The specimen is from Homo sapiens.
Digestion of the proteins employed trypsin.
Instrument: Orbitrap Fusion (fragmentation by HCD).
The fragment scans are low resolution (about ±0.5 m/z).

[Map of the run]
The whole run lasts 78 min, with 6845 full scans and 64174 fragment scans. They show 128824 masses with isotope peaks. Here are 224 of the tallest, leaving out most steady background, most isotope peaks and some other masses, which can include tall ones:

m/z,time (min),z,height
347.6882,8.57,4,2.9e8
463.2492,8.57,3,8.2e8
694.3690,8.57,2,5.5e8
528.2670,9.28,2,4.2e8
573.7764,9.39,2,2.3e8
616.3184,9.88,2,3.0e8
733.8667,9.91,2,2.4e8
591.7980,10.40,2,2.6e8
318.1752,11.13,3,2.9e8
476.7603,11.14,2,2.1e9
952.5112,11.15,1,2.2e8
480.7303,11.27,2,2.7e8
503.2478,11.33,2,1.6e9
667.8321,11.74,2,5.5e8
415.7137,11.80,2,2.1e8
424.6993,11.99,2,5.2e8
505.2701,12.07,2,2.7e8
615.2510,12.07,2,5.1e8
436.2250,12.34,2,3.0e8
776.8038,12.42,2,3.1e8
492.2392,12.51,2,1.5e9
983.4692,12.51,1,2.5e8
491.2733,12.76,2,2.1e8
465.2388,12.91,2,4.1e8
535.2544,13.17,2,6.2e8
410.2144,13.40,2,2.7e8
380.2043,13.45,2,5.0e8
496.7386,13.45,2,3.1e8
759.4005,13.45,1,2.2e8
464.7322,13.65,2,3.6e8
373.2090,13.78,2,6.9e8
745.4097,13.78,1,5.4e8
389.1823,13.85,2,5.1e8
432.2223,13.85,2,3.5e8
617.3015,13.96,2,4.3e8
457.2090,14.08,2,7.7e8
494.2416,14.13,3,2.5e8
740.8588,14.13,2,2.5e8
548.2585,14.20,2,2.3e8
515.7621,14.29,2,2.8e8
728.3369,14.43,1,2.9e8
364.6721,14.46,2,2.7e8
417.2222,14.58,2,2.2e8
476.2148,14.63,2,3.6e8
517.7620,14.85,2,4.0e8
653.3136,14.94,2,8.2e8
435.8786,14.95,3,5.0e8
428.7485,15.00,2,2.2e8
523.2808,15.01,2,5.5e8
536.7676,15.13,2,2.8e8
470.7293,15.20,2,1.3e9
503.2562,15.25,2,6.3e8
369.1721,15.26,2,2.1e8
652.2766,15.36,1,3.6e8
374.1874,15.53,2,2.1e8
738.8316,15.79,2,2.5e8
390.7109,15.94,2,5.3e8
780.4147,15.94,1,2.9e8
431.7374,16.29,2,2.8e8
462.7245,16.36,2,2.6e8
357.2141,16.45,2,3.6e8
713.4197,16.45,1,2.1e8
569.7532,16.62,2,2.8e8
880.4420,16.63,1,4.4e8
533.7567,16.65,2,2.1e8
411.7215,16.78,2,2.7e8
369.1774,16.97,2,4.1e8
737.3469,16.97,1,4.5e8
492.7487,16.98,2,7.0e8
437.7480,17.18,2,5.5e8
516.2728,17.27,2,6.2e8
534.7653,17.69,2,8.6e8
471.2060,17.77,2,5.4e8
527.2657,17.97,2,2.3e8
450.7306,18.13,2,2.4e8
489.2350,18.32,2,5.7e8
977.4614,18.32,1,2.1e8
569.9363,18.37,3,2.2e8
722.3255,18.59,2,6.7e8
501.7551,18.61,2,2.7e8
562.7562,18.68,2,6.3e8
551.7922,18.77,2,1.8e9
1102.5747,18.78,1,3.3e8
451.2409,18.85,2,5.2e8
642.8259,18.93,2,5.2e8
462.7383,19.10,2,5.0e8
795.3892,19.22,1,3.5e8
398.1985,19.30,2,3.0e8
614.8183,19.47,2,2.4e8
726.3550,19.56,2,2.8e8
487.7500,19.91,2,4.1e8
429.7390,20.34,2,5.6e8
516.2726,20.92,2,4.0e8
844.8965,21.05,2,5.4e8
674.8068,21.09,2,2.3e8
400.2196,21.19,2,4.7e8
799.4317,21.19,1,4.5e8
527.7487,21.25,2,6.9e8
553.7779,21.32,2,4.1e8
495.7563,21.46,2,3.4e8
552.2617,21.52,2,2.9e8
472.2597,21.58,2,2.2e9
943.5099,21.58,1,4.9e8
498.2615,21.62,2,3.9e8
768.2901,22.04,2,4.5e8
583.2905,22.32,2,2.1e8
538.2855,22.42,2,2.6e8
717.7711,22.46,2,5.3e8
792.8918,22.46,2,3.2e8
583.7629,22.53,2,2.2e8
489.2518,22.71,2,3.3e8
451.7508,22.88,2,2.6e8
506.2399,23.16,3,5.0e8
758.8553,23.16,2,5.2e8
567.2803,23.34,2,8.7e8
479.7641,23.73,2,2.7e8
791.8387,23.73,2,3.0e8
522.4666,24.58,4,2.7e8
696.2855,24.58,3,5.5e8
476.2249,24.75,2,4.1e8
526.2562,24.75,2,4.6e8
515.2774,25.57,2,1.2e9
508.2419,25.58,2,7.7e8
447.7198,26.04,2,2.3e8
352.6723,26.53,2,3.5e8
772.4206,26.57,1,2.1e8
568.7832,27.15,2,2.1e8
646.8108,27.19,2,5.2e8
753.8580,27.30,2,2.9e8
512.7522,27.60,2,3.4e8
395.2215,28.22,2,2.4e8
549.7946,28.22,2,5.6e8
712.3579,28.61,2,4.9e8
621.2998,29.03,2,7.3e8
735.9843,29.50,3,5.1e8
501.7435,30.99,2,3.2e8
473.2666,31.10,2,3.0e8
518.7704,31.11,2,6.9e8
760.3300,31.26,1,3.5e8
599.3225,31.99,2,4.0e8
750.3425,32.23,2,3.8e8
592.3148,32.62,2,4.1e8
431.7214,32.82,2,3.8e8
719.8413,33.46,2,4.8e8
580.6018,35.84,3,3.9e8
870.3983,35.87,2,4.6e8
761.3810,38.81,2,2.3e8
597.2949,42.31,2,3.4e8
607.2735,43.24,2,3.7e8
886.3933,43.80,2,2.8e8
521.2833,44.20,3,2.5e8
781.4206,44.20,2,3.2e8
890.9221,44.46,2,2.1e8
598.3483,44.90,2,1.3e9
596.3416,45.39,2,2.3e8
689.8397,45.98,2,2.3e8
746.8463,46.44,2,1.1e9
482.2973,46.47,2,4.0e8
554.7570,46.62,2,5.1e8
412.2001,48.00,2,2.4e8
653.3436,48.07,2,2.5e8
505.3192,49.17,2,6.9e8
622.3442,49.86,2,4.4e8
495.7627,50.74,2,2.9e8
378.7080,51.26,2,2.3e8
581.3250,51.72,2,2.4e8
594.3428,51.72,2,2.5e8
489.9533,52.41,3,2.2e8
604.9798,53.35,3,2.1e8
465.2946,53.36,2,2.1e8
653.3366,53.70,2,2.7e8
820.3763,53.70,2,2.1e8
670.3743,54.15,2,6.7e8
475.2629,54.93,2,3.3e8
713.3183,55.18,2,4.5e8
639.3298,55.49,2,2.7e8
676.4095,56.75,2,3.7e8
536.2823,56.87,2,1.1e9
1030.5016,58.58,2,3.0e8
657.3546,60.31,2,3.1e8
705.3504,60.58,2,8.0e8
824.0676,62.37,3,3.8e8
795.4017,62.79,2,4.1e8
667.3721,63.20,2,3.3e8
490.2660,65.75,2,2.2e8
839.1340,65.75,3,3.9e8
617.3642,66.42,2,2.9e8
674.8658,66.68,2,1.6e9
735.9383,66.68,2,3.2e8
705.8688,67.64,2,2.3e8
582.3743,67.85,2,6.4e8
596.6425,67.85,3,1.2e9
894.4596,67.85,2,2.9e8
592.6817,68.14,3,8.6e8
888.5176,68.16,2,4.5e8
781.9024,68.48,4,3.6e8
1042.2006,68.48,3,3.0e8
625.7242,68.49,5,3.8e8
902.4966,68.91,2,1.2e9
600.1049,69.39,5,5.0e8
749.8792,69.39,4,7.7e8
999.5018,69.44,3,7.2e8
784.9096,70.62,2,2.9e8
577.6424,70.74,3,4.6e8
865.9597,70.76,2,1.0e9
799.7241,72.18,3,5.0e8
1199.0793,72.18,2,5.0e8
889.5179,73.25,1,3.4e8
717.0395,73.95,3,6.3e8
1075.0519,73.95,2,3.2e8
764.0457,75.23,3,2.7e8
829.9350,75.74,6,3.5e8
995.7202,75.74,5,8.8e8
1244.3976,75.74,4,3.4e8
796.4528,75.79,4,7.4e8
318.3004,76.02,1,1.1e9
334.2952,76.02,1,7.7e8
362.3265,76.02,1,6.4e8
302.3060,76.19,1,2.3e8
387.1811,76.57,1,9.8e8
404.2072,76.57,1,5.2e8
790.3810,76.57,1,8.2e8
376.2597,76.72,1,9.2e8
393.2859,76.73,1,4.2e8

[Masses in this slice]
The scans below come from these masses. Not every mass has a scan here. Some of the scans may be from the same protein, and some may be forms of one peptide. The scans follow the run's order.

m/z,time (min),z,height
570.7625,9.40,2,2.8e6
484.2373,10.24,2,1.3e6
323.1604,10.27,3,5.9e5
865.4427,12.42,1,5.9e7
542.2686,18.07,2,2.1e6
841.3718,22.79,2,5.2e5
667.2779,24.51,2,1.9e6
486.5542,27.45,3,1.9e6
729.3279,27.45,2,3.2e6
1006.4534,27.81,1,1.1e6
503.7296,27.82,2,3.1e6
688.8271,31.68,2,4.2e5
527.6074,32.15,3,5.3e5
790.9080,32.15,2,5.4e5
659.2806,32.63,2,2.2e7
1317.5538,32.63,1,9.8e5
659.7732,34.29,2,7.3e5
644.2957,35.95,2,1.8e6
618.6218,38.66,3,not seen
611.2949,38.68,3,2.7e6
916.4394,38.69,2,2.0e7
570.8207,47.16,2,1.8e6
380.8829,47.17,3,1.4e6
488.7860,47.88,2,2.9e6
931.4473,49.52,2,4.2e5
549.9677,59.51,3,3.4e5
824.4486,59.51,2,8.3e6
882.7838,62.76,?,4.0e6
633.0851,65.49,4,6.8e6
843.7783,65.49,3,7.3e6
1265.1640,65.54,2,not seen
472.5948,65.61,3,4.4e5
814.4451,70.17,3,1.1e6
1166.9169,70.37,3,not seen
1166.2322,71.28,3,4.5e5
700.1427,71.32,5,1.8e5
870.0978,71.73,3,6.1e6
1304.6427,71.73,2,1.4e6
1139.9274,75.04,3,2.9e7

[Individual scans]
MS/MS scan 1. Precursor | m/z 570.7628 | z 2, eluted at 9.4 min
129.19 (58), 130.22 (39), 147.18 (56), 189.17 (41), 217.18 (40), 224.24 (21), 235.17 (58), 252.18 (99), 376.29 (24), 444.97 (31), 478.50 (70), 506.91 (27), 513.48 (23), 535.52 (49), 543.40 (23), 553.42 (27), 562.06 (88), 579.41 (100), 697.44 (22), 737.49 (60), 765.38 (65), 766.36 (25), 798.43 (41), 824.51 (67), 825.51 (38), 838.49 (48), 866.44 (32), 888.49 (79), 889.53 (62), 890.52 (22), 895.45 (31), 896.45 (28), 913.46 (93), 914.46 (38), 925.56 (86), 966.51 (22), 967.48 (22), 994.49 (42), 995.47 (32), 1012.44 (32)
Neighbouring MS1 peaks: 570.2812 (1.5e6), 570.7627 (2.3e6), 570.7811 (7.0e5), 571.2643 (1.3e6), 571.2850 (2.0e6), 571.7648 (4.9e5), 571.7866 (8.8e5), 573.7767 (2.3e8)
Proposed peptides:
#1 AGVDTSPDTQK + a sodium ion in place of a proton (+21.982 Da) (site open) | 90%
Source protein: Thioredoxin reductase 2, mitochondrial (TXNRD2, Q9NNW7)
Fragment annotation: b2 or y1-H2O = 129.19 | y1 = 147.18 | y3 = 376.29 | y9(2+) = 506.91 | y4 or b6-H2O = 513.48 | y10(2+) = 535.52 | precursor-H2O(2+) = 562.06 | y6 = 697.44 | b8 = 765.38 | b8 isotope = 766.36 | y7 = 798.43 | b9 = 866.44 | y8 = 913.46 | y8 isotope = 914.46 | a10 = 966.51 | b10 = 994.49 | b10 isotope = 995.47 | y9 = 1012.44

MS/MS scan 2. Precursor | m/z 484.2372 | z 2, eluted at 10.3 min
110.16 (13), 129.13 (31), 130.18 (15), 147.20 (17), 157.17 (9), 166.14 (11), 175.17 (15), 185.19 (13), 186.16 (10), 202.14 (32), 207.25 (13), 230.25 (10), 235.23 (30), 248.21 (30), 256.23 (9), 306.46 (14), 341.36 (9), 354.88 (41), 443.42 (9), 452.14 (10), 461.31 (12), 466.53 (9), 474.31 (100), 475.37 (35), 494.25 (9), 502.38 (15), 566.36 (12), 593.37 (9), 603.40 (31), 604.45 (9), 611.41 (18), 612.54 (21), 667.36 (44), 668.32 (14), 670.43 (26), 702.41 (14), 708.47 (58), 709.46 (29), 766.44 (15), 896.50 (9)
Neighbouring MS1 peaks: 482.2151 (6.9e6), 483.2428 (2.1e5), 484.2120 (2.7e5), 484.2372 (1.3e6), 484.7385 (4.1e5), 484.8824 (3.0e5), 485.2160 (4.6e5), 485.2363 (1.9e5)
Proposed peptides:
#1 AGMPHPETK | 99%
Source protein: Bifunctional 3'-phosphoadenosine 5'-phosphosulfate synthase 2 (PAPSS2, O95340)
Fragment annotation: immonium H = 110.16 | b2 = 129.13 | y1 = 147.20 | y2-H2O = 230.25 | y2 = 248.21 | y5(2+) = 306.46 | y6(2+) = 354.88 | y4 = 474.31 | b5 = 494.25 | y5-H2O = 593.37 | y5 = 611.41 | b7-H2O = 702.41 | y6 = 708.47 | y6 isotope = 709.46 | y8 = 896.50

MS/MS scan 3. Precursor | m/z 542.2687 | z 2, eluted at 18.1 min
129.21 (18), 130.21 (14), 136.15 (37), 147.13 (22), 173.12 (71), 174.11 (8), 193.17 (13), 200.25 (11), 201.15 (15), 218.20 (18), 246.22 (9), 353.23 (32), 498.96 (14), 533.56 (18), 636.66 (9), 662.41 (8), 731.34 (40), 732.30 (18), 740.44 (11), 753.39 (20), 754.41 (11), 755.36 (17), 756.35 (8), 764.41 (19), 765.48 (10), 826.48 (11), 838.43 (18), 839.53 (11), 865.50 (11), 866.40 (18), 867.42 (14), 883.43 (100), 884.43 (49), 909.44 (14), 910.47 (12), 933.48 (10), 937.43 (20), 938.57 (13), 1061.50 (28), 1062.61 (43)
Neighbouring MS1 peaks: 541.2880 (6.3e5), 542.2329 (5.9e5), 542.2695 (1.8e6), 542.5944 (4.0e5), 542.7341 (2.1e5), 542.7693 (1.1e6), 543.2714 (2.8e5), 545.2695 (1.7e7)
Proposed peptides:
#1 SLGSEEQIAK with a sodium ion in place of a proton (+21.982 Da); the site is not settled | 90%
Source protein: Peroxisomal acyl-coenzyme A oxidase 2 (ACOX2, Q99424)
Fragment annotation: y1-H2O = 129.21 | y1 = 147.13 | a2 = 173.12 | y2-H2O = 200.25 | b2 = 201.15 | y2 = 218.20 | y9(2+) = 498.96 | precursor-H2O(2+) = 533.56 | b7 = 753.39 | b7 isotope = 754.41 | y7 = 826.48 | a8 = 838.43 | y8-H2O = 865.50 | b8 = 866.40 | y8 = 883.43 | y8 isotope = 884.43 | a9 = 909.44 | b9 = 937.43 | b9 isotope = 938.57

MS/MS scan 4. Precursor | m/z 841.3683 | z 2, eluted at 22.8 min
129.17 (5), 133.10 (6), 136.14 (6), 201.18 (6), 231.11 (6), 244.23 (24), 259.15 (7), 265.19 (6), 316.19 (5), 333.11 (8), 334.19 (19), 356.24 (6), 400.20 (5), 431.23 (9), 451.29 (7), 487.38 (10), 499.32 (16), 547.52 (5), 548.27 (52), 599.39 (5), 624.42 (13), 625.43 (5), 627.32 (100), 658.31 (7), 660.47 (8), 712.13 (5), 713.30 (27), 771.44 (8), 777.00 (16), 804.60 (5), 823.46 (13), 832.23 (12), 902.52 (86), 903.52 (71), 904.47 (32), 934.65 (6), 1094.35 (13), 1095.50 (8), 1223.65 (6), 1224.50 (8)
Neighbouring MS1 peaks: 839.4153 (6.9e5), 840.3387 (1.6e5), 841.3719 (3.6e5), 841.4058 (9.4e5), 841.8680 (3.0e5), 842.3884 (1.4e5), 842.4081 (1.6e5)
Proposed peptides:
#1 EEEAEC[Carbamidomethyl]YFHSRPK | 99%
Source protein: Pyridoxine-5'-phosphate oxidase (PNPO, Q9NVS9)
Fragment annotation: y1-H2O = 129.17 | immonium Y = 136.14 | a2 = 231.11 | y2 = 244.23 | b2 = 259.15 | y3 = 400.20 | a4 = 431.23 | y4 = 487.38 | y5 = 624.42 | y5 isotope = 625.43 | y6 = 771.44 | y12(2+) = 777.00 | precursor-H2O(2+) = 832.23 | y7 = 934.65 | y9 = 1223.65

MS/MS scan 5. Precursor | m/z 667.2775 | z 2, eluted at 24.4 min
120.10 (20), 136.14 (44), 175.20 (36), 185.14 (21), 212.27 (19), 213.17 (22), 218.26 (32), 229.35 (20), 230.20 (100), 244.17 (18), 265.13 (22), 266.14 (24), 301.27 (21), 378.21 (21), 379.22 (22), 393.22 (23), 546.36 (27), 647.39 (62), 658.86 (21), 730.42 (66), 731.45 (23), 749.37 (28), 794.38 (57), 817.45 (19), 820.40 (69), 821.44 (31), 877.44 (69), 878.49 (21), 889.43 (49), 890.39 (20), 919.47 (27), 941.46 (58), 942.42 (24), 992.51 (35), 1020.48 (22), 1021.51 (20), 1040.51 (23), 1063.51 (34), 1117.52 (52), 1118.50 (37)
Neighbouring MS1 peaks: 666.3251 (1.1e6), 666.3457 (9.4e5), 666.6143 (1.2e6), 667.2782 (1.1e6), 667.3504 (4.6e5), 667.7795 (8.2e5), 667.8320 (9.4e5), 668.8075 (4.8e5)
Proposed peptides:
#1 DNYFM[Oxidation]TQNER | 99%
Source protein: Peroxisomal acyl-coenzyme A oxidase 2 (ACOX2, Q99424)
Fragment annotation: immonium F = 120.10 | immonium Y = 136.14 | y1 = 175.20 | b2-H2O = 212.27 | b2-NH3 = 213.17 | b2 = 230.20 | b3 = 393.22 | y4 = 546.36 | y5 = 647.39 | y6 = 794.38 | y7 = 941.46 | y7 isotope = 942.42

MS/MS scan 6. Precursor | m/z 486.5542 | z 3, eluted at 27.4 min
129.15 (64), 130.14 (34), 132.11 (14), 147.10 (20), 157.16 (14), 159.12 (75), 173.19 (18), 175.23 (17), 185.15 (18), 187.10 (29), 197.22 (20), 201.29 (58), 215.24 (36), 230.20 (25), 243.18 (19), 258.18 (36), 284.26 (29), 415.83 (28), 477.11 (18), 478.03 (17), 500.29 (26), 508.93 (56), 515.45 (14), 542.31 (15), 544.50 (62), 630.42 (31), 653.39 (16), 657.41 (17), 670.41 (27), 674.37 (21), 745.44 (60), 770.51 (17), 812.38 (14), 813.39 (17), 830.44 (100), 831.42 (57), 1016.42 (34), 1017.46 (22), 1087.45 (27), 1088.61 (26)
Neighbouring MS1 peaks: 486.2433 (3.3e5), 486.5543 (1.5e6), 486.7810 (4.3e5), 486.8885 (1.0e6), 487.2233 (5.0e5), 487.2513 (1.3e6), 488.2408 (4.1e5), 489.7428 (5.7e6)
Proposed peptides:
#1 GAELAWC[Carbamidomethyl]QEEHK | 99%
Source protein: 2-oxoglutarate dehydrogenase-like, mitochondrial (OGDHL, Q9ULD0)
Fragment annotation: b2 = 129.15 | y1 = 147.10 | immonium W = 159.12 | a3 = 230.20 | b3 = 258.18 | y2 = 284.26 | y6(2+) = 415.83 | y7(2+) = 508.93 | y4 = 542.31 | y8(2+) = 544.50 | y5-NH3 = 653.39 | y5 = 670.41 | y6-H2O = 812.38 | y6-NH3 = 813.39 | y6 = 830.44 | y6 isotope = 831.42 | y7 = 1016.42 | y7 isotope = 1017.46 | y8 = 1087.45

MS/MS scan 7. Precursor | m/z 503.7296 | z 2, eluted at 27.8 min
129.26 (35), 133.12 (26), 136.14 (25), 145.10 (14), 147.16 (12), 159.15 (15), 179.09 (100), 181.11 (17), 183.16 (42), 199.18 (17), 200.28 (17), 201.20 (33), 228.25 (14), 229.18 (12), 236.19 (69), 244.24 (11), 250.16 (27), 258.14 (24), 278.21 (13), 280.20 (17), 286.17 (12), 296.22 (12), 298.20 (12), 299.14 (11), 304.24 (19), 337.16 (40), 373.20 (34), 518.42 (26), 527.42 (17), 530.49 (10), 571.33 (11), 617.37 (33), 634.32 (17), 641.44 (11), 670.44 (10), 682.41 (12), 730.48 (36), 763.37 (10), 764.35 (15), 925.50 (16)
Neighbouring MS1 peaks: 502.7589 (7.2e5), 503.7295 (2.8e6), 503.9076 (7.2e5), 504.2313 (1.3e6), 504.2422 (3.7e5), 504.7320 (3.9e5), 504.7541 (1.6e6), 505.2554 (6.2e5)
Proposed peptides:
#1 SGLDPTVTGC[Carbamidomethyl] | 99%
Source protein: Thioredoxin reductase 2, mitochondrial (TXNRD2, Q9NNW7)
Fragment annotation: b2 = 145.10 | y1 = 179.09 | y2 = 236.19 | b3 = 258.14 | y3 = 337.16 | b4 = 373.20 | b6 = 571.33 | y6 = 634.32 | b7 = 670.44

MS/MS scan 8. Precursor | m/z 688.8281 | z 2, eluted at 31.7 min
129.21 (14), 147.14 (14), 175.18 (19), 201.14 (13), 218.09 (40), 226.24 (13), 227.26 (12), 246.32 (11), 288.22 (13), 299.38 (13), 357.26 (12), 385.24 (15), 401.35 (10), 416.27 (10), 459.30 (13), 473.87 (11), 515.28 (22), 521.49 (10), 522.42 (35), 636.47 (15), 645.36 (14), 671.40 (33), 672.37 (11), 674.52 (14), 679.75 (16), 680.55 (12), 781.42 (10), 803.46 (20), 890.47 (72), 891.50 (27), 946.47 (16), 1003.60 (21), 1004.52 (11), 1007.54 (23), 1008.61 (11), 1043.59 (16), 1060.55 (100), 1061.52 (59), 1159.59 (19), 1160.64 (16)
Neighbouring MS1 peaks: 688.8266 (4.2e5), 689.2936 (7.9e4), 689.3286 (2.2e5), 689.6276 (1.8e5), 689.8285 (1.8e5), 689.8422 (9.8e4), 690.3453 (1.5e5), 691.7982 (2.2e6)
Proposed peptides:
#1 GC[Carbamidomethyl]VGLSEEEAVAR | 99%
Source protein: Thioredoxin reductase 2, mitochondrial (TXNRD2, Q9NNW7)
Fragment annotation: y1 = 175.18 | b2 = 218.09 | y2 = 246.32 | y4 = 416.27 | a5 = 459.30 | y6 = 674.52 | precursor-H2O(2+) = 679.75 | y7 = 803.46 | y8 = 890.47 | y8 isotope = 891.50 | y9 = 1003.60 | y9 isotope = 1004.52 | y10-NH3 = 1043.59 | y10 = 1060.55 | y10 isotope = 1061.52 | y11 = 1159.59 | y11 isotope = 1160.64

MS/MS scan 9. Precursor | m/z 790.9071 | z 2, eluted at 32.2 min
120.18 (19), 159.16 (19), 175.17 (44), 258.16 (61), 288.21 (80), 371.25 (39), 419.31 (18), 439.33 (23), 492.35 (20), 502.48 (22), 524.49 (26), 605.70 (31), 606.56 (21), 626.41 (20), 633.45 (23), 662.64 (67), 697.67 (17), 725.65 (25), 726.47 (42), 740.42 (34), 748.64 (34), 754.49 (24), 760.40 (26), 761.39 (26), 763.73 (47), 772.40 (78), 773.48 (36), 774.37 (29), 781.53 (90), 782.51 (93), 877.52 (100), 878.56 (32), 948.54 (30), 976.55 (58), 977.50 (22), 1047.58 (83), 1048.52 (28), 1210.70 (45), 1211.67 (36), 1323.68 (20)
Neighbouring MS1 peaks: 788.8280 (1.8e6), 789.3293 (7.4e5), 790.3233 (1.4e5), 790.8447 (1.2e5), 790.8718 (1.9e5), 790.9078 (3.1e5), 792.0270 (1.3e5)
Proposed peptides:
#1 WALYAVHNQSHVR | 99%
Source protein: Sulfite oxidase, mitochondrial (SUOX, P51687)
Fragment annotation: y1 = 175.17 | b2 = 258.16 | b3 = 371.25 | y7(2+) = 439.33 | y9(2+) = 524.49 | y10(2+) = 605.70 | y5 = 626.41 | y11(2+) = 662.64 | y6 = 740.42 | y7 = 877.52 | y7 isotope = 878.56 | y8 = 976.55 | y8 isotope = 977.50 | y9 = 1047.58 | y9 isotope = 1048.52 | y10 = 1210.70 | y10 isotope = 1211.67 | y11 = 1323.68

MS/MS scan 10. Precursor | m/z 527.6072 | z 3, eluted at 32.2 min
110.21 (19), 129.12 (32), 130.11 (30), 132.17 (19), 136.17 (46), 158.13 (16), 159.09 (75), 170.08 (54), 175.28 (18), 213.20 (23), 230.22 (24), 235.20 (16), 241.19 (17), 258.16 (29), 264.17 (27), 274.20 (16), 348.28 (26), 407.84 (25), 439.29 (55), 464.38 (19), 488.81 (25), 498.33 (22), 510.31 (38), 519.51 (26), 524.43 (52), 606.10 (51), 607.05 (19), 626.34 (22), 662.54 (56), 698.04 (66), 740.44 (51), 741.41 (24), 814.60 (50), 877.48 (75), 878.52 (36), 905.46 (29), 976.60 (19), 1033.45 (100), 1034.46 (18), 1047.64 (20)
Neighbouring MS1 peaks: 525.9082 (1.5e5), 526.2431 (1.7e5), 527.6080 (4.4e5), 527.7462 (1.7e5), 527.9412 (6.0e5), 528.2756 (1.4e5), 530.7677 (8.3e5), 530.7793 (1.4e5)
The same neutral mass as scan 9, at another charge and at about the same time. Recurring here: scan 9's y6, y7, y7(2+), y8, y9, y9(2+), y10(2+) and y11(2+).
Proposed peptides:
#1 WALYAVHNQSHVR | 99%
Source protein: Sulfite oxidase, mitochondrial (SUOX, P51687)
Fragment annotation: immonium H = 110.21 | immonium Y = 136.17 | y1-NH3 = 158.13 | immonium W = 159.09 | y1 = 175.28 | a2 = 230.22 | b2 = 258.16 | y2 = 274.20 | y7(2+) = 439.29 | y8(2+) = 488.81 | y4 = 498.33 | y9(2+) = 524.43 | y10(2+) = 606.10 | y5 = 626.34 | y11(2+) = 662.54 | y12(2+) = 698.04 | y6 = 740.44 | y6 isotope = 741.41 | y7 = 877.48 | y7 isotope = 878.52 | y8 = 976.60 | y9 = 1047.64

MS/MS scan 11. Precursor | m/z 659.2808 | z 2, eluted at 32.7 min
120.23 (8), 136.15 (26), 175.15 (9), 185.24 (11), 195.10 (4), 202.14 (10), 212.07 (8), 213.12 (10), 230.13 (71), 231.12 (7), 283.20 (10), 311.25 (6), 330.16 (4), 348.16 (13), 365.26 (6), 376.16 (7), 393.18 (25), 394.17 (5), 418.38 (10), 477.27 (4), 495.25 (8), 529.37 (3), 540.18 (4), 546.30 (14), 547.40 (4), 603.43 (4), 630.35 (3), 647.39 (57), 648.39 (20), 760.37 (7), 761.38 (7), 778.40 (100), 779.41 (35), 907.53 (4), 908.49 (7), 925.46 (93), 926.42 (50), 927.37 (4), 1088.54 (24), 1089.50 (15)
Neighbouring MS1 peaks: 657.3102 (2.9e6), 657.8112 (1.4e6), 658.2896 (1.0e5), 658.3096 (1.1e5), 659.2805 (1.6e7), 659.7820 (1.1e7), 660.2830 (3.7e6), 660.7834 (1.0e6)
Relative to scan 5, this peptide measures about 15.99 Da lighter. Shared peaks include scan 5's b2, b3, y1, y4 and y5. Shifted by that mass: scan 5's y6 to 778.40, y7 to 925.46.
Proposed peptides:
#1 DNYFMTQNER | 99%
Source protein: Peroxisomal acyl-coenzyme A oxidase 2 (ACOX2, Q99424)
Fragment annotation: immonium F = 120.23 | immonium Y = 136.15 | y1 = 175.15 | a2 = 202.14 | b2-H2O = 212.07 | b2-NH3 = 213.12 | b2 = 230.13 | a3 = 365.26 | b3-NH3 = 376.16 | b3 = 393.18 | b3 isotope = 394.17 | y3 = 418.38 | y4-NH3 = 529.37 | b4 = 540.18 | y4 = 546.30 | y4 isotope = 547.40 | y5-NH3 = 630.35 | y5 = 647.39 | y5 isotope = 648.39 | y6-H2O = 760.37 | y6-NH3 = 761.38 | y6 = 778.40 | y6 isotope = 779.41 | y7-H2O = 907.53 | y7-NH3 = 908.49 | y7 = 925.46 | y7 isotope = 926.42 | y8 = 1088.54 | y8 isotope = 1089.50

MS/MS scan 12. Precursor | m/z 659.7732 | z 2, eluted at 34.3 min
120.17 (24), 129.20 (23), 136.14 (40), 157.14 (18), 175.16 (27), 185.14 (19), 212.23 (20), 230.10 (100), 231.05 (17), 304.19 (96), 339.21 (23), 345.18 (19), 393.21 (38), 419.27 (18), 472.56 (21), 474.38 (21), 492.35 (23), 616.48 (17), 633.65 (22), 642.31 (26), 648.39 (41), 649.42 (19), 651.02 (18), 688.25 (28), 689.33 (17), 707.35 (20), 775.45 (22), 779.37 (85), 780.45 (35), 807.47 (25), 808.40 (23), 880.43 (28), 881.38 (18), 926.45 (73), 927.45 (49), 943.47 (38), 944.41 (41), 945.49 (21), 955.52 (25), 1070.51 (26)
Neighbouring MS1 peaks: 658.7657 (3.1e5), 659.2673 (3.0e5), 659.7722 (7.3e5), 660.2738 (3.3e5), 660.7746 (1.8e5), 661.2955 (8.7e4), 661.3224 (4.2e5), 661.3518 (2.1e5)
Compared with scan 11, the neutral mass is about 0.98 Da heavier. The peaks in common include scan 11's b2, b3 and y1.
Proposed peptides:
#1 DNYFMTQN[Deamidated]ER | 98%
Source protein: Peroxisomal acyl-coenzyme A oxidase 2 (ACOX2, Q99424)
Fragment annotation: immonium F = 120.17 | immonium Y = 136.14 | y1-H2O = 157.14 | y1 = 175.16 | b2-H2O = 212.23 | b2 = 230.10 | y2 = 304.19 | b3 = 393.21 | y3 = 419.27 | y5 = 648.39 | y5 isotope = 649.42 | precursor-H2O(2+) = 651.02 | y6 = 779.37 | y6 isotope = 780.45 | y7 = 926.45 | y7 isotope = 927.45

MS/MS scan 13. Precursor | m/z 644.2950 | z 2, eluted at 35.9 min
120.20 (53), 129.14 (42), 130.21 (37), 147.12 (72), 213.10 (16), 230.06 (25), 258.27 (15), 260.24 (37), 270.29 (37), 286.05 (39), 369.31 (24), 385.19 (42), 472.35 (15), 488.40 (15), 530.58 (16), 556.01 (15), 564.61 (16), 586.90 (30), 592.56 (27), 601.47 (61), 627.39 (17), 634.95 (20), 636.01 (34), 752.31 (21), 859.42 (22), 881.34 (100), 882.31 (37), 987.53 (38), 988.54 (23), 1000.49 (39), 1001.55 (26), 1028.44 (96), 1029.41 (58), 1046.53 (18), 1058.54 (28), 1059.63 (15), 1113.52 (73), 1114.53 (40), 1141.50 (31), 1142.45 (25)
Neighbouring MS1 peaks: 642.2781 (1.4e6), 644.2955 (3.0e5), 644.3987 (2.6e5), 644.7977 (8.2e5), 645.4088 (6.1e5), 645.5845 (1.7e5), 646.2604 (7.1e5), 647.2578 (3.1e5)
Proposed peptides:
#1 DNAGAATEEFIK plus a sodium ion in place of a proton (+21.982 Da), site not determined | 90%
Source protein: Fructose-bisphosphate aldolase C (ALDOC, P09972)
Fragment annotation: immonium F = 120.20 | y1-H2O = 129.14 | y1 = 147.12 | b2-NH3 = 213.10 | b2 = 230.06 | y2 = 260.24 | y11(2+) = 586.90 | b8 = 752.31 | y7 = 859.42 | b9 = 881.34 | b9 isotope = 882.31 | y9 = 987.53 | y9 isotope = 988.54 | b10 = 1028.44 | b10 isotope = 1029.41 | y10 = 1058.54 | y10 isotope = 1059.63 | b11 = 1141.50 | b11 isotope = 1142.45

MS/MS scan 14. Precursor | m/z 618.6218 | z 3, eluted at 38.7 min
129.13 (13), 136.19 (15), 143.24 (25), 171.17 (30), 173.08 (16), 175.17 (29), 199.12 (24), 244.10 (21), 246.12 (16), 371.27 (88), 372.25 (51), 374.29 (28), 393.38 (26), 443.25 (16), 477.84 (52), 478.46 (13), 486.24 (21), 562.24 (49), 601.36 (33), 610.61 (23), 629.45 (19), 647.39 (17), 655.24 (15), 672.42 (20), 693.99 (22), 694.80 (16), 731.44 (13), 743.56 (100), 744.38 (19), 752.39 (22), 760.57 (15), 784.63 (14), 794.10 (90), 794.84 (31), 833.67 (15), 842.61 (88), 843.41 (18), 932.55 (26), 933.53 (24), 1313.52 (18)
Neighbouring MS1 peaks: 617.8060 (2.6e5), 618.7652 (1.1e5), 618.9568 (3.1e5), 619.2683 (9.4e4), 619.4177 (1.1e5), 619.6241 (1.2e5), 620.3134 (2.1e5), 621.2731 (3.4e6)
Proposed peptides:
#1 VAPTVETSDPYADDPVR with a sodium ion in place of a proton (+21.982 Da) (unlocalised) | 90%
Source protein: Sulfite oxidase, mitochondrial (SUOX, P51687)
Fragment annotation: immonium Y = 136.19 | a2 = 143.24 | b2 = 171.17 | y1 = 175.17 | y3 = 371.27 | b8(2+) = 393.38 | y4 = 486.24 | y5 = 601.36 | y11(2+) = 629.45 | y6 = 672.42 | y12(2+) = 693.99 | y13(2+) = 743.56 | y14(2+) = 794.10 | y15-H2O(2+) = 833.67 | y15(2+) = 842.61 | y8 = 932.55

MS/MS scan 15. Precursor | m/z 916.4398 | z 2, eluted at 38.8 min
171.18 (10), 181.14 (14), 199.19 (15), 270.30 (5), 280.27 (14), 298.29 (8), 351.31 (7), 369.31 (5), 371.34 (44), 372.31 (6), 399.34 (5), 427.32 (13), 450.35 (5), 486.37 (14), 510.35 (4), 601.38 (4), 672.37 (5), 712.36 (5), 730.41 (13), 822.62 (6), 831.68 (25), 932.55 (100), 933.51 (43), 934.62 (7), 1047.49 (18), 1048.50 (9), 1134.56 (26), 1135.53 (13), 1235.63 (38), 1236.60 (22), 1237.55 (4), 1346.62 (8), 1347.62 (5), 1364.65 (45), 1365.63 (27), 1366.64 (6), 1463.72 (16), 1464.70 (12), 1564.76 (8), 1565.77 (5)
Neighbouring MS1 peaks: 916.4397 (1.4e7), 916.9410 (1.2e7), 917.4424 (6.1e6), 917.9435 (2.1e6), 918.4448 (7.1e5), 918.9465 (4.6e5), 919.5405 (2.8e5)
Compared with scan 14, the neutral mass is about 21.98 Da lighter. Recurring here: scan 14's b2, y3, y4, y5, y6 and y8. Shifted by that mass, divided by the ion's charge: that scan's y15(2+) to 831.68.
Proposed peptides:
#1 VAPTVETSDPYADDPVR | 99%
Source protein: Sulfite oxidase, mitochondrial (SUOX, P51687)
Fragment annotation: b2 = 171.18 | b4-H2O = 351.31 | b4 = 369.31 | y3 = 371.34 | y3 isotope = 372.31 | b5-H2O = 450.35 | y4 = 486.37 | y5 = 601.38 | y6 = 672.37 | y15-H2O(2+) = 822.62 | y15(2+) = 831.68 | y8 = 932.55 | y8 isotope = 933.51 | y9 = 1047.49 | y9 isotope = 1048.50 | y10 = 1134.56 | y10 isotope = 1135.53 | y11 = 1235.63 | y11 isotope = 1236.60 | y12 = 1364.65 | y12 isotope = 1365.63 | y13 = 1463.72 | y13 isotope = 1464.70 | y14 = 1564.76 | y14 isotope = 1565.77

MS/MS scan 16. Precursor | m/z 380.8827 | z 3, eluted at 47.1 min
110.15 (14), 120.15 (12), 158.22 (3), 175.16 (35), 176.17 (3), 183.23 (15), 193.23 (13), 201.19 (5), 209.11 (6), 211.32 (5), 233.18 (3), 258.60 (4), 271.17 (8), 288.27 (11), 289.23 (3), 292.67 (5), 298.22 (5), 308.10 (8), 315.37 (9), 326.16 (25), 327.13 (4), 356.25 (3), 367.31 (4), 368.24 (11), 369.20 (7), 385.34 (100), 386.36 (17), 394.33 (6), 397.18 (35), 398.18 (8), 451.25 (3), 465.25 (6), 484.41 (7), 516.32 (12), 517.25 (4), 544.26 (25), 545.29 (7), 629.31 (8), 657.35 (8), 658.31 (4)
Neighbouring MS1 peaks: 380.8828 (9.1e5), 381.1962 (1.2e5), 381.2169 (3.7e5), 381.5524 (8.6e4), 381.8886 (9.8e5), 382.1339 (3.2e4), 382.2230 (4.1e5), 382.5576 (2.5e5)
Proposed peptides:
#1 GMHAFIVPIR | 99%
Source protein: Peroxisomal acyl-coenzyme A oxidase 2 (ACOX2, Q99424)
Fragment annotation: immonium H = 110.15 | immonium F = 120.15 | y1-NH3 = 158.22 | y1 = 175.16 | y3(2+) = 193.23 | y2-NH3 = 271.17 | y2 = 288.27 | a3 = 298.22 | b3-H2O = 308.10 | b3 = 326.16 | y3-H2O = 367.31 | y3-NH3 = 368.24 | y3 = 385.34 | y3 isotope = 386.36 | b4 = 397.18 | b4 isotope = 398.18 | y4 = 484.41 | b5 = 544.26 | b5 isotope = 545.29 | b6 = 657.35 | b6 isotope = 658.31

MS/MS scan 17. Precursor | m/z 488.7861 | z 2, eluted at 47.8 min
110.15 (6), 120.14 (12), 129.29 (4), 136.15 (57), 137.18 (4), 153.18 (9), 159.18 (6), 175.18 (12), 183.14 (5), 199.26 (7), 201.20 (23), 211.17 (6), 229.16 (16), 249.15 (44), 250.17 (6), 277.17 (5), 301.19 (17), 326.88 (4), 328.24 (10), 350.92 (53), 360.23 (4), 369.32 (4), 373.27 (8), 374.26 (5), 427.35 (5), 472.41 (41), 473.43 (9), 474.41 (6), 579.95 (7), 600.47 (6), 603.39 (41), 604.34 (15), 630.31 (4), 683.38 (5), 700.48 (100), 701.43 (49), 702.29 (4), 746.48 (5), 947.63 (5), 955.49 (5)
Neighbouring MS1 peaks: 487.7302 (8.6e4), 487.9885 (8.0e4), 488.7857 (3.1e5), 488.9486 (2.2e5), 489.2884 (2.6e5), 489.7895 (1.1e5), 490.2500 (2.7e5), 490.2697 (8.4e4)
Proposed peptides:
#1 YLPMVVVR | 99%
Source protein: Peroxisomal acyl-coenzyme A oxidase 2 (ACOX2, Q99424)
Fragment annotation: y1 = 175.18 | a2 = 249.15 | b2 = 277.17 | y6(2+) = 350.92 | y3 = 373.27 | b3 = 374.26 | y4 = 472.41 | y4 isotope = 473.43 | y5 = 603.39 | y6-NH3 = 683.38 | y6 = 700.48 | y6 isotope = 701.43

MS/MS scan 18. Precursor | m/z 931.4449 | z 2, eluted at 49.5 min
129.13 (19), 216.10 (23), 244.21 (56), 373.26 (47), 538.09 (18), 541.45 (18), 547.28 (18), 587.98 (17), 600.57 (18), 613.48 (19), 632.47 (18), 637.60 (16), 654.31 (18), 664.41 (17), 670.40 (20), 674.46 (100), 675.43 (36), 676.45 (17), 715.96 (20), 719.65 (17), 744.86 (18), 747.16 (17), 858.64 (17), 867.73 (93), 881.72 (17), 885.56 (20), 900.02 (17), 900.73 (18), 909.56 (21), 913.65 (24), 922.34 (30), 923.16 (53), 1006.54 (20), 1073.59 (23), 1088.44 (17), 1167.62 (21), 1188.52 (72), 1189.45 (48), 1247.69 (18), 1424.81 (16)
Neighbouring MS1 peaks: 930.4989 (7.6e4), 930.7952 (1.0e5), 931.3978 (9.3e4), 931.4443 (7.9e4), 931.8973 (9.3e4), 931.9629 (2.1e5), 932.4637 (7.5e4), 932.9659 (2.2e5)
Proposed peptides:
#1 NEELEQLYQDQEVPK | 55%
Source protein: Pyridoxine-5'-phosphate oxidase (PNPO, Q9NVS9), if the peptide is right
Fragment annotation: y1-H2O = 129.13 | a2 = 216.10 | b2 or y2 = 244.21 | b3 = 373.26 | y5 = 600.57 | precursor-H2O(2+) = 922.34 | y8 = 1006.54 | y10 = 1247.69

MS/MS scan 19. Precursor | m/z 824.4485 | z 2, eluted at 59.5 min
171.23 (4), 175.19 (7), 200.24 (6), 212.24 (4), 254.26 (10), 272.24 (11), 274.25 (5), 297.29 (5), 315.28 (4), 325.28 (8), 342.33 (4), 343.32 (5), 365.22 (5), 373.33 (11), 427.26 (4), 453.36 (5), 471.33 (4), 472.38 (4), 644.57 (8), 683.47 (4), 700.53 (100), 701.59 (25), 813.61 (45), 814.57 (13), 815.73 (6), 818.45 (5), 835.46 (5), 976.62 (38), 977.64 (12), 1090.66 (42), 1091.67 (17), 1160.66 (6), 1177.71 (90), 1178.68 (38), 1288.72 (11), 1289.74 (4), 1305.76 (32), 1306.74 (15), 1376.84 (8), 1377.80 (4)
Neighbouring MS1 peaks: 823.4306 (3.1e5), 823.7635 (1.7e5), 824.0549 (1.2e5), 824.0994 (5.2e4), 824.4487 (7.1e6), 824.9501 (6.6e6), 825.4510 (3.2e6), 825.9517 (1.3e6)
Relative to scan 17, the neutral mass is about 671.32 Da heavier. The peaks in common include scan 17's y1, y3, y4 and y6.
Proposed peptides:
#1 LGTAQSNYLPMVVVR | 99%
Source protein: Peroxisomal acyl-coenzyme A oxidase 2 (ACOX2, Q99424)
Fragment annotation: b2 = 171.23 | y1 = 175.19 | b3-H2O = 254.26 | b3 = 272.24 | y2 = 274.25 | a4 = 315.28 | b4-H2O = 325.28 | b4 = 343.32 | y3 = 373.33 | b5-H2O = 453.36 | b5 = 471.33 | y4 = 472.38 | y11-H2O(2+) = 644.57 | y6-NH3 = 683.47 | y6 = 700.53 | y6 isotope = 701.59 | y7 = 813.61 | y7 isotope = 814.57 | b8-NH3 = 818.45 | b8 = 835.46 | y8 = 976.62 | y8 isotope = 977.64 | y9 = 1090.66 | y9 isotope = 1091.67 | y10-NH3 = 1160.66 | y10 = 1177.71 | y10 isotope = 1178.68 | y11-NH3 = 1288.72 | y11-NH3 isotope = 1289.74 | y11 = 1305.76 | y11 isotope = 1306.74 | y12 = 1376.84 | y12 isotope = 1377.80

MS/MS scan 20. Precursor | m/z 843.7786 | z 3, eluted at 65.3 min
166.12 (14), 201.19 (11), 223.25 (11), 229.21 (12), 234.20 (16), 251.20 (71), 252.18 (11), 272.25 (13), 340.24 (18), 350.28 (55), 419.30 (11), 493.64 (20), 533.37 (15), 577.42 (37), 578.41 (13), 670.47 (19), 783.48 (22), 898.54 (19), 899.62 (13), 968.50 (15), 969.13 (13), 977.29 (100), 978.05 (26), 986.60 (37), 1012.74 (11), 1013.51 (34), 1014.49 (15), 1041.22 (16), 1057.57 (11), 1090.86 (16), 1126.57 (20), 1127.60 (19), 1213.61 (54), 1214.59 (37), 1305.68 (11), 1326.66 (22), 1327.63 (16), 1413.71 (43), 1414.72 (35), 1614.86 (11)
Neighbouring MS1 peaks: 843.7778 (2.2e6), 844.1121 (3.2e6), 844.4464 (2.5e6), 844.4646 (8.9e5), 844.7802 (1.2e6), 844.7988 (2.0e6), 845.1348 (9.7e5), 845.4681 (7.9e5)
Proposed peptides:
#1 LHVVGAPGGQSLSLSLDDLHNFPR | 99%
Source protein: Sulfite oxidase, mitochondrial (SUOX, P51687)
Fragment annotation: a2 = 223.25 | b2-NH3 = 234.20 | b2 = 251.20 | y2 = 272.25 | b3 = 350.28 | y3 = 419.30 | y4 = 533.37 | b6 = 577.42 | b6 isotope = 578.41 | y5 = 670.47 | y6 = 783.48 | y7 = 898.54 | y7 isotope = 899.62 | y18(2+) = 977.29 | b11-NH3 = 986.60 | y19(2+) = 1012.74 | y8 = 1013.51 | y8 isotope = 1014.49 | y20(2+) = 1041.22 | y21(2+) = 1090.86 | y9 = 1126.57 | y10 = 1213.61 | y10 isotope = 1214.59 | y11 = 1326.66 | y11 isotope = 1327.63 | y12 = 1413.71 | y12 isotope = 1414.72 | b17-NH3 = 1614.86

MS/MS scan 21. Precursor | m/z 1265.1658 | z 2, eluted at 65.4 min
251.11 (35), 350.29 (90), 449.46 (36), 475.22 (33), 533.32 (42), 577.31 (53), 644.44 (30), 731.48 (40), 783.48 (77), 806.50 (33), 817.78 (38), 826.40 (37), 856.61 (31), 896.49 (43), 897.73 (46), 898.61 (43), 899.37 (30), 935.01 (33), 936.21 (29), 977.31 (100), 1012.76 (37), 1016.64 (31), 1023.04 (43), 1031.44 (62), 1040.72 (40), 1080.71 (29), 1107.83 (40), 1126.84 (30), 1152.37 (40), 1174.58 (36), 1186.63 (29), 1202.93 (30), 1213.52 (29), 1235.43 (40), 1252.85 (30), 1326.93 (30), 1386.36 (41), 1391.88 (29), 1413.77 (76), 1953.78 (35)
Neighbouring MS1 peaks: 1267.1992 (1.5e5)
Same neutral mass as scan 20, at another charge and at about the same time. Shared peaks include that scan's b6, y4, y6, y10, y11, y12, y18(2+) and y19(2+).
Proposed peptides:
#1 LHVVGAPGGQSLSLSLDDLHNFPR | 99%
Source protein: Sulfite oxidase, mitochondrial (SUOX, P51687)
Fragment annotation: b2 = 251.11 | b3 = 350.29 | b4 = 449.46 | y4 = 533.32 | b6 = 577.31 | b8 = 731.48 | y6 = 783.48 | y18(2+) = 977.31 | y19(2+) = 1012.76 | b13-NH3 = 1186.63 | y10 = 1213.52 | y11 = 1326.93 | y12 = 1413.77

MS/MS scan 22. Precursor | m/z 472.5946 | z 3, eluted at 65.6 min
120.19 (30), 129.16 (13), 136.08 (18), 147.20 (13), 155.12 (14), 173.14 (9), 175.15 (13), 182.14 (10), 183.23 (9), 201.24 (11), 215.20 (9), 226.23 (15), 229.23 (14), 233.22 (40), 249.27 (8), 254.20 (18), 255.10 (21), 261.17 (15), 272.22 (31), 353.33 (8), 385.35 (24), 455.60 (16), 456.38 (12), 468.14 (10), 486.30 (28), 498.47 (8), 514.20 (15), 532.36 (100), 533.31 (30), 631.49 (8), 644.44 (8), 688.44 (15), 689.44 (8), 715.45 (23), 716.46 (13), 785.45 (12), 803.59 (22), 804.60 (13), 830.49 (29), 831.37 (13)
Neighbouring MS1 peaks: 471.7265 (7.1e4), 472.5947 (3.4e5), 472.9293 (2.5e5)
Proposed peptides:
#1 M[Oxidation]IPGVVDGVFLPR | 99%
Source protein: Cocaine esterase (CES2, O00748)
Fragment annotation: immonium F = 120.19 | y1 = 175.15 | a2 = 233.22 | y2-H2O = 254.20 | b2 = 261.17 | y2 = 272.22 | y3 = 385.35 | a5 = 486.30 | y4 = 532.36 | y4 isotope = 533.31 | y5 = 631.49 | y6 = 688.44 | y6 isotope = 689.44 | b8 = 785.45 | y7 = 803.59 | y7 isotope = 804.60

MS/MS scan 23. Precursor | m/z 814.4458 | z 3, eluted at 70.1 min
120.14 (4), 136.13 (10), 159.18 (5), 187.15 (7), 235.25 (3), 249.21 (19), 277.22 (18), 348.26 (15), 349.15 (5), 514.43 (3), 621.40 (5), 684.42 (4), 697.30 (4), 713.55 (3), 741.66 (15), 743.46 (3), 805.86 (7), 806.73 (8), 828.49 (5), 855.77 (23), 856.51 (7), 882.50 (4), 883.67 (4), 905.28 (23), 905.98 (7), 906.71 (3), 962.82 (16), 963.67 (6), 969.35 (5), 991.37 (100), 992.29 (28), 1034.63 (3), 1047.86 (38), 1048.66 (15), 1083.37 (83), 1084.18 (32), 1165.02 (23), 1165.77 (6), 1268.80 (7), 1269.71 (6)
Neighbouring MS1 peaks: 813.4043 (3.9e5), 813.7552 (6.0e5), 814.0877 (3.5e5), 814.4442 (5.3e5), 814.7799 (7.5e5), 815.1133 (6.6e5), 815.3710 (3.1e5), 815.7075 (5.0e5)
Proposed peptides:
#1 IYAIGDVVEGRPELTPIAIMAGR | 99%
Source protein: Thioredoxin reductase 2, mitochondrial (TXNRD2, Q9NNW7)
Fragment annotation: immonium Y = 136.13 | a2 = 249.21 | b2 = 277.22 | b3 = 348.26 | y14(2+) = 741.66 | y15(2+) = 805.86 | y8 = 828.49 | y16(2+) = 855.77 | y17(2+) = 905.28 | y18(2+) = 962.82 | y19(2+) = 991.37 | y20(2+) = 1047.86 | y21(2+) = 1083.37 | y22(2+) = 1165.02 | y12 = 1268.80 | y12 isotope = 1269.71

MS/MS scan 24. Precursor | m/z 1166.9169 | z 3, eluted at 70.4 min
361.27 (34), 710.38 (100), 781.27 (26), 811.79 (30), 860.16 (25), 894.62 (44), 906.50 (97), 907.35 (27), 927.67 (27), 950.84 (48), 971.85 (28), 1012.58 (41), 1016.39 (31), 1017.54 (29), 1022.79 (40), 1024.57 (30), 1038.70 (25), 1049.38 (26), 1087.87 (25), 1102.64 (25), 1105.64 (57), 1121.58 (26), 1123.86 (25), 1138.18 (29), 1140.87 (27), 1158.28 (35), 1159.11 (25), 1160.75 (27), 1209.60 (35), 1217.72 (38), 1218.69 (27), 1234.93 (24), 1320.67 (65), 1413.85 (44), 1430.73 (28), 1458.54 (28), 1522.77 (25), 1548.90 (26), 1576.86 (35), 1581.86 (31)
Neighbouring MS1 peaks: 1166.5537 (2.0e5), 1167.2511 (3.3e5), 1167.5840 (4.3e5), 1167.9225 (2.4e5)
Proposed peptides:
#1 LM[Oxidation]HQAALLGGLIQDAPNYGWEVAQPVPHDWR | 90%
Source protein: Thioredoxin reductase 2, mitochondrial (TXNRD2, Q9NNW7)
Fragment annotation: y2 = 361.27 | y5 = 710.38 | b8 = 894.62 | y7 = 906.50 | y7 isotope = 907.35 | y15(2+) = 927.67 | y9 = 1105.64 | b11 = 1121.58 | b12-NH3 = 1217.72 | b12-NH3 isotope = 1218.69 | b15 = 1548.90 | y13 = 1576.86

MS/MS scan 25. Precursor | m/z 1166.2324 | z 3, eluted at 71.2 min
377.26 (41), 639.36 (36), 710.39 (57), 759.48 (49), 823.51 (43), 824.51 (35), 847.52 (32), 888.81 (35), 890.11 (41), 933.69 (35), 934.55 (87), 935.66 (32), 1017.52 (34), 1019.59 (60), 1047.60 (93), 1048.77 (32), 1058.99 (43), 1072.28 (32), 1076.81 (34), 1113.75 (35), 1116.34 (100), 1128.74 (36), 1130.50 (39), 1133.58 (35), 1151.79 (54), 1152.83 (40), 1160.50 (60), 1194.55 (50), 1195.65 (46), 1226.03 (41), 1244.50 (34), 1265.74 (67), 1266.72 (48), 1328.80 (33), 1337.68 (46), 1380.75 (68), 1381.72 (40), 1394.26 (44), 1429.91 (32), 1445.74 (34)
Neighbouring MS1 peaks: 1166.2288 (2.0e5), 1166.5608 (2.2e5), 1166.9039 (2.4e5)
Proposed peptides:
#1 LC[Carbamidomethyl]DLHAIHGILTN[Deamidated]SGDFLHDAFLSGAQVDMAR as its M+1 isotope | 90%
Source protein: Peroxisomal acyl-coenzyme A oxidase 2 (ACOX2, Q99424)
Fragment annotation: y3 = 377.26 | b5 = 639.36 | b6 = 710.39 | b7 = 823.51 | y8 = 847.52 | b17(2+) = 933.69 | y9 = 934.55 | y9 isotope = 935.66 | b9 = 1017.52 | y10 = 1047.60 | y10 isotope = 1048.77 | b19(2+) = 1058.99 | y20(2+) = 1076.81 | b20(2+) = 1116.34 | b10 = 1130.50 | b21(2+) = 1151.79 | y11 = 1194.55 | y11 isotope = 1195.65 | y12 = 1265.74 | y12 isotope = 1266.72 | y13 = 1380.75 | y13 isotope = 1381.72

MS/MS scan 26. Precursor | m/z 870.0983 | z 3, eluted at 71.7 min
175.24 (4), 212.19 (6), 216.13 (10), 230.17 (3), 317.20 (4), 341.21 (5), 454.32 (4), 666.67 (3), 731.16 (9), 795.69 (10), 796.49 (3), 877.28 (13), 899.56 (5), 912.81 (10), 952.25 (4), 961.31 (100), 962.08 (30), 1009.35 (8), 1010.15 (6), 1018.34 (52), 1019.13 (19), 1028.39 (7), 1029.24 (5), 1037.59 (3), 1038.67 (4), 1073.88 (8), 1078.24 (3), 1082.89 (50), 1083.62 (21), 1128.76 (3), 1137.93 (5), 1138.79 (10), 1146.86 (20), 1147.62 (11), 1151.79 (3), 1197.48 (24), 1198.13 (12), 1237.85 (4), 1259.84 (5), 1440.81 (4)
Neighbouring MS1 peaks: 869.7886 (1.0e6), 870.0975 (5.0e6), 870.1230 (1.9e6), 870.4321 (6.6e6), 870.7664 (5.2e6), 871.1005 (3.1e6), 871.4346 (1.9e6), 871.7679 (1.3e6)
Proposed peptides:
#1 TNTQENPAYEEYIRPLLQSWR | 99%
Source protein: Peroxisomal acyl-coenzyme A oxidase 2 (ACOX2, Q99424)
Fragment annotation: y1 = 175.24 | b2 = 216.13 | b3 = 317.20 | y10(2+) = 666.67 | y11(2+) = 731.16 | y12(2+) = 795.69 | y13(2+) = 877.28 | y7 = 899.56 | y14(2+) = 912.81 | y15(2+) = 961.31 | y16(2+) = 1018.34 | y8-H2O = 1037.59 | y8-NH3 = 1038.67 | y17(2+) = 1082.89 | y18(2+) = 1146.86 | y9-NH3 = 1151.79 | y19(2+) = 1197.48 | b12 = 1440.81

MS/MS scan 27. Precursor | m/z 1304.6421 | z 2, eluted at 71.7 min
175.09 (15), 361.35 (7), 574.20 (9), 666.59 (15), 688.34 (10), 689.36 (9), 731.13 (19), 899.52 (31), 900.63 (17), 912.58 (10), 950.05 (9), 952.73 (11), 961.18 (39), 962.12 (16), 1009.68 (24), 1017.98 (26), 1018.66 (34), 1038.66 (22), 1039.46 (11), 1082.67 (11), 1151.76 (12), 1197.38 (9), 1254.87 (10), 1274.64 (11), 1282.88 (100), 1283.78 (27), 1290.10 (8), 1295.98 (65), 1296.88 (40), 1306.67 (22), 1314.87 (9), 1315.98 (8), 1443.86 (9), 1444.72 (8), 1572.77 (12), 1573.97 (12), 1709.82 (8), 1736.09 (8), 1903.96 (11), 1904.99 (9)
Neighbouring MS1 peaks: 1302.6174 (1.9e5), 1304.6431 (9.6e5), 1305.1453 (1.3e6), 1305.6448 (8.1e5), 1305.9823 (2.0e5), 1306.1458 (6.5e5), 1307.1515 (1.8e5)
Same neutral mass as scan 26, at another charge and at about the same time. Recurring here: that scan's y7, y10(2+), y11(2+), y14(2+), y15(2+), y16(2+), y17(2+) and y19(2+).
Proposed peptides:
#1 TNTQENPAYEEYIRPLLQSWR | 99%
Source protein: Peroxisomal acyl-coenzyme A oxidase 2 (ACOX2, Q99424)
Fragment annotation: y1 = 175.09 | y2 = 361.35 | b5 = 574.20 | y10(2+) = 666.59 | b6 = 688.34 | y11(2+) = 731.13 | y7 = 899.52 | y7 isotope = 900.63 | y14(2+) = 912.58 | y15(2+) = 961.18 | y16(2+) = 1017.98 | y8-NH3 = 1038.66 | y8-NH3 isotope = 1039.46 | y17(2+) = 1082.67 | y9-NH3 = 1151.76 | y19(2+) = 1197.38 | precursor-H2O(2+) = 1295.98 | y10-NH3 = 1314.87 | y10-NH3 isotope = 1315.98 | y11-NH3 = 1443.86 | y11-NH3 isotope = 1444.72 | y12-NH3 = 1572.77 | y12-NH3 isotope = 1573.97 | b14 = 1709.82 | y15-NH3 = 1903.96 | y15-NH3 isotope = 1904.99

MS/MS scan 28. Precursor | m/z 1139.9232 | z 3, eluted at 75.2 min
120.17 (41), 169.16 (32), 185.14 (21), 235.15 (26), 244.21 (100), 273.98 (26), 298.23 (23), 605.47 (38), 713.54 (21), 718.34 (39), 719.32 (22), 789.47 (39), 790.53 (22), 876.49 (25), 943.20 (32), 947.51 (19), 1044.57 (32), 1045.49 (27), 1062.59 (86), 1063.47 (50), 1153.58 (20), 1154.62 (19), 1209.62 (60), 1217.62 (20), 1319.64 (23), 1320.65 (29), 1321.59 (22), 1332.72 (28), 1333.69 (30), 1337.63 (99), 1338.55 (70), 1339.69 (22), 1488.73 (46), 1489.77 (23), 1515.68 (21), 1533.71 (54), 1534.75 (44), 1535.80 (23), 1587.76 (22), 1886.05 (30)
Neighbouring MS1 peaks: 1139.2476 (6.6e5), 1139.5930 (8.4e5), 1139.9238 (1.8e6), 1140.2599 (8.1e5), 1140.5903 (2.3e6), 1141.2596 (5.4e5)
Proposed peptides:
#1 HPQELLASADFQPVPSIVGVN[Deamidated]NNEFGWLIPK | 80%
#2 HPQELLASADFQPVPSIVGVNNN[Deamidated]EFGWLIPK | 10%
#3 HPQELLASADFQPVPSIVGVNN[Deamidated]NEFGWLIPK | 5%
The peaks do not settle the modification site.
Source protein: Cocaine esterase (CES2, O00748)
Fragment annotation under the best match: immonium F = 120.17 | b2 = 235.15 | y2 = 244.21 | b11(2+) or b5 = 605.47 | y6 = 713.54 | b6 = 718.34 | b6 isotope = 719.32 | b7 = 789.47 | b7 isotope = 790.53 | b8 = 876.49 | y17(2+) = 943.20 | b9 = 947.51 | b10-H2O = 1044.57 | b10 = 1062.59 | b10 isotope = 1063.47 | b11 = 1209.62 | y10 = 1217.62 | b12-H2O = 1319.64 | b12-NH3 = 1320.65 | b12-NH3 isotope = 1321.59 | y11 = 1332.72 | b12 = 1337.63 | b12 isotope = 1338.55 | y13 = 1488.73 | y13 isotope = 1489.77 | b14 = 1533.71 | b14 isotope = 1534.75 | y14 or b29(2+) = 1587.76

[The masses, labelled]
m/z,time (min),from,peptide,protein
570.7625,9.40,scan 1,AGVDTSPDTQK + a sodium ion in place of a proton (+21.982 Da) (site open),TXNRD2
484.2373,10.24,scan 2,AGMPHPETK,PAPSS2
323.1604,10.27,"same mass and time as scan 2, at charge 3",AGMPHPETK,PAPSS2
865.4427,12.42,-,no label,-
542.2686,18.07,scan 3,SLGSEEQIAK + a sodium ion in place of a proton (+21.982 Da) (site open),ACOX2
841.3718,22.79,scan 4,EEEAEC[Carbamidomethyl]YFHSRPK,PNPO
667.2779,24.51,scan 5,DNYFM[Oxidation]TQNER,ACOX2
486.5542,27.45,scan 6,GAELAWC[Carbamidomethyl]QEEHK,OGDHL
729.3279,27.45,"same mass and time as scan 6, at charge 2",GAELAWC[Carbamidomethyl]QEEHK,OGDHL
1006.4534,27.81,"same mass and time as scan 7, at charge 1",SGLDPTVTGC[Carbamidomethyl],TXNRD2
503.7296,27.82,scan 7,SGLDPTVTGC[Carbamidomethyl],TXNRD2
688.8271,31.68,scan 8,GC[Carbamidomethyl]VGLSEEEAVAR,TXNRD2
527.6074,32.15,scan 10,WALYAVHNQSHVR,SUOX
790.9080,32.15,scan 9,WALYAVHNQSHVR,SUOX
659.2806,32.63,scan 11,DNYFMTQNER,ACOX2
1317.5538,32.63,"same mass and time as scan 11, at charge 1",DNYFMTQNER,ACOX2
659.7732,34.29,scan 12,DNYFMTQN[Deamidated]ER,ACOX2
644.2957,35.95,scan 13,"DNAGAATEEFIK and a sodium ion in place of a proton (+21.982 Da), position not fixed by the fragments",ALDOC
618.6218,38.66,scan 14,VAPTVETSDPYADDPVR with a sodium ion in place of a proton (+21.982 Da); the site is not settled,SUOX
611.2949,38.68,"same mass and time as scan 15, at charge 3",VAPTVETSDPYADDPVR,SUOX
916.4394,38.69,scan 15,VAPTVETSDPYADDPVR,SUOX
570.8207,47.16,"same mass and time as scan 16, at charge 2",GMHAFIVPIR,ACOX2
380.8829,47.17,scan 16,GMHAFIVPIR,ACOX2
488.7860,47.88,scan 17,YLPMVVVR,ACOX2
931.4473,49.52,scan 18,NEELEQLYQDQEVPK (uncertain),"PNPO, if the peptide is right"
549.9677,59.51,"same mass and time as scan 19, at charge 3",LGTAQSNYLPMVVVR,ACOX2
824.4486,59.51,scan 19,LGTAQSNYLPMVVVR,ACOX2
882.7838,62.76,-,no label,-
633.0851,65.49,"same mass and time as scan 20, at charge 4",LHVVGAPGGQSLSLSLDDLHNFPR,SUOX
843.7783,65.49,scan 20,LHVVGAPGGQSLSLSLDDLHNFPR,SUOX
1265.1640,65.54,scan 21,LHVVGAPGGQSLSLSLDDLHNFPR,SUOX
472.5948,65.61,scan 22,M[Oxidation]IPGVVDGVFLPR,CES2
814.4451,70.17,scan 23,IYAIGDVVEGRPELTPIAIMAGR,TXNRD2
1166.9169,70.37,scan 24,LM[Oxidation]HQAALLGGLIQDAPNYGWEVAQPVPHDWR,TXNRD2
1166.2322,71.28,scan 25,LC[Carbamidomethyl]DLHAIHGILTN[Deamidated]SGDFLHDAFLSGAQVDMAR as its M+1 isotope,ACOX2
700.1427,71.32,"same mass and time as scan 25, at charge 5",LC[Carbamidomethyl]DLHAIHGILTN[Deamidated]SGDFLHDAFLSGAQVDMAR as its M+1 isotope,ACOX2
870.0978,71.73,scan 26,TNTQENPAYEEYIRPLLQSWR,ACOX2
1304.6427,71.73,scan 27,TNTQENPAYEEYIRPLLQSWR,ACOX2
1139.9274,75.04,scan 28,HPQELLASADFQPVPSIVGVN[Deamidated]NNEFGWLIPK (site uncertain),CES2

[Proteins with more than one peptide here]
- Scans 1, 7, 8, 23 and 24: 5 peptides of Thioredoxin reductase 2, mitochondrial (TXNRD2, Q9NNW7). These scans cover residues 96-126, 330-340, 354-376, 406-418 and 513-522 of its 524 residues.
- Scans 3, 5, 11, 12, 16, 17, 19, 25, 26 and 27: 7 peptides of Peroxisomal acyl-coenzyme A oxidase 2 (ACOX2, Q99424). These scans cover residues 67-76, 128-137, 216-225, 283-297, 575-606 and 658-678 of its 681 residues.
- Scans 9, 10, 14, 15, 20 and 21: 3 peptides of Sulfite oxidase, mitochondrial (SUOX, P51687). These scans cover residues 137-149, 166-182 and 232-255 of its 545 residues.
- Scans 22 and 28: 2 peptides of Cocaine esterase (CES2, O00748). These scans cover residues 309-352 of its 559 residues.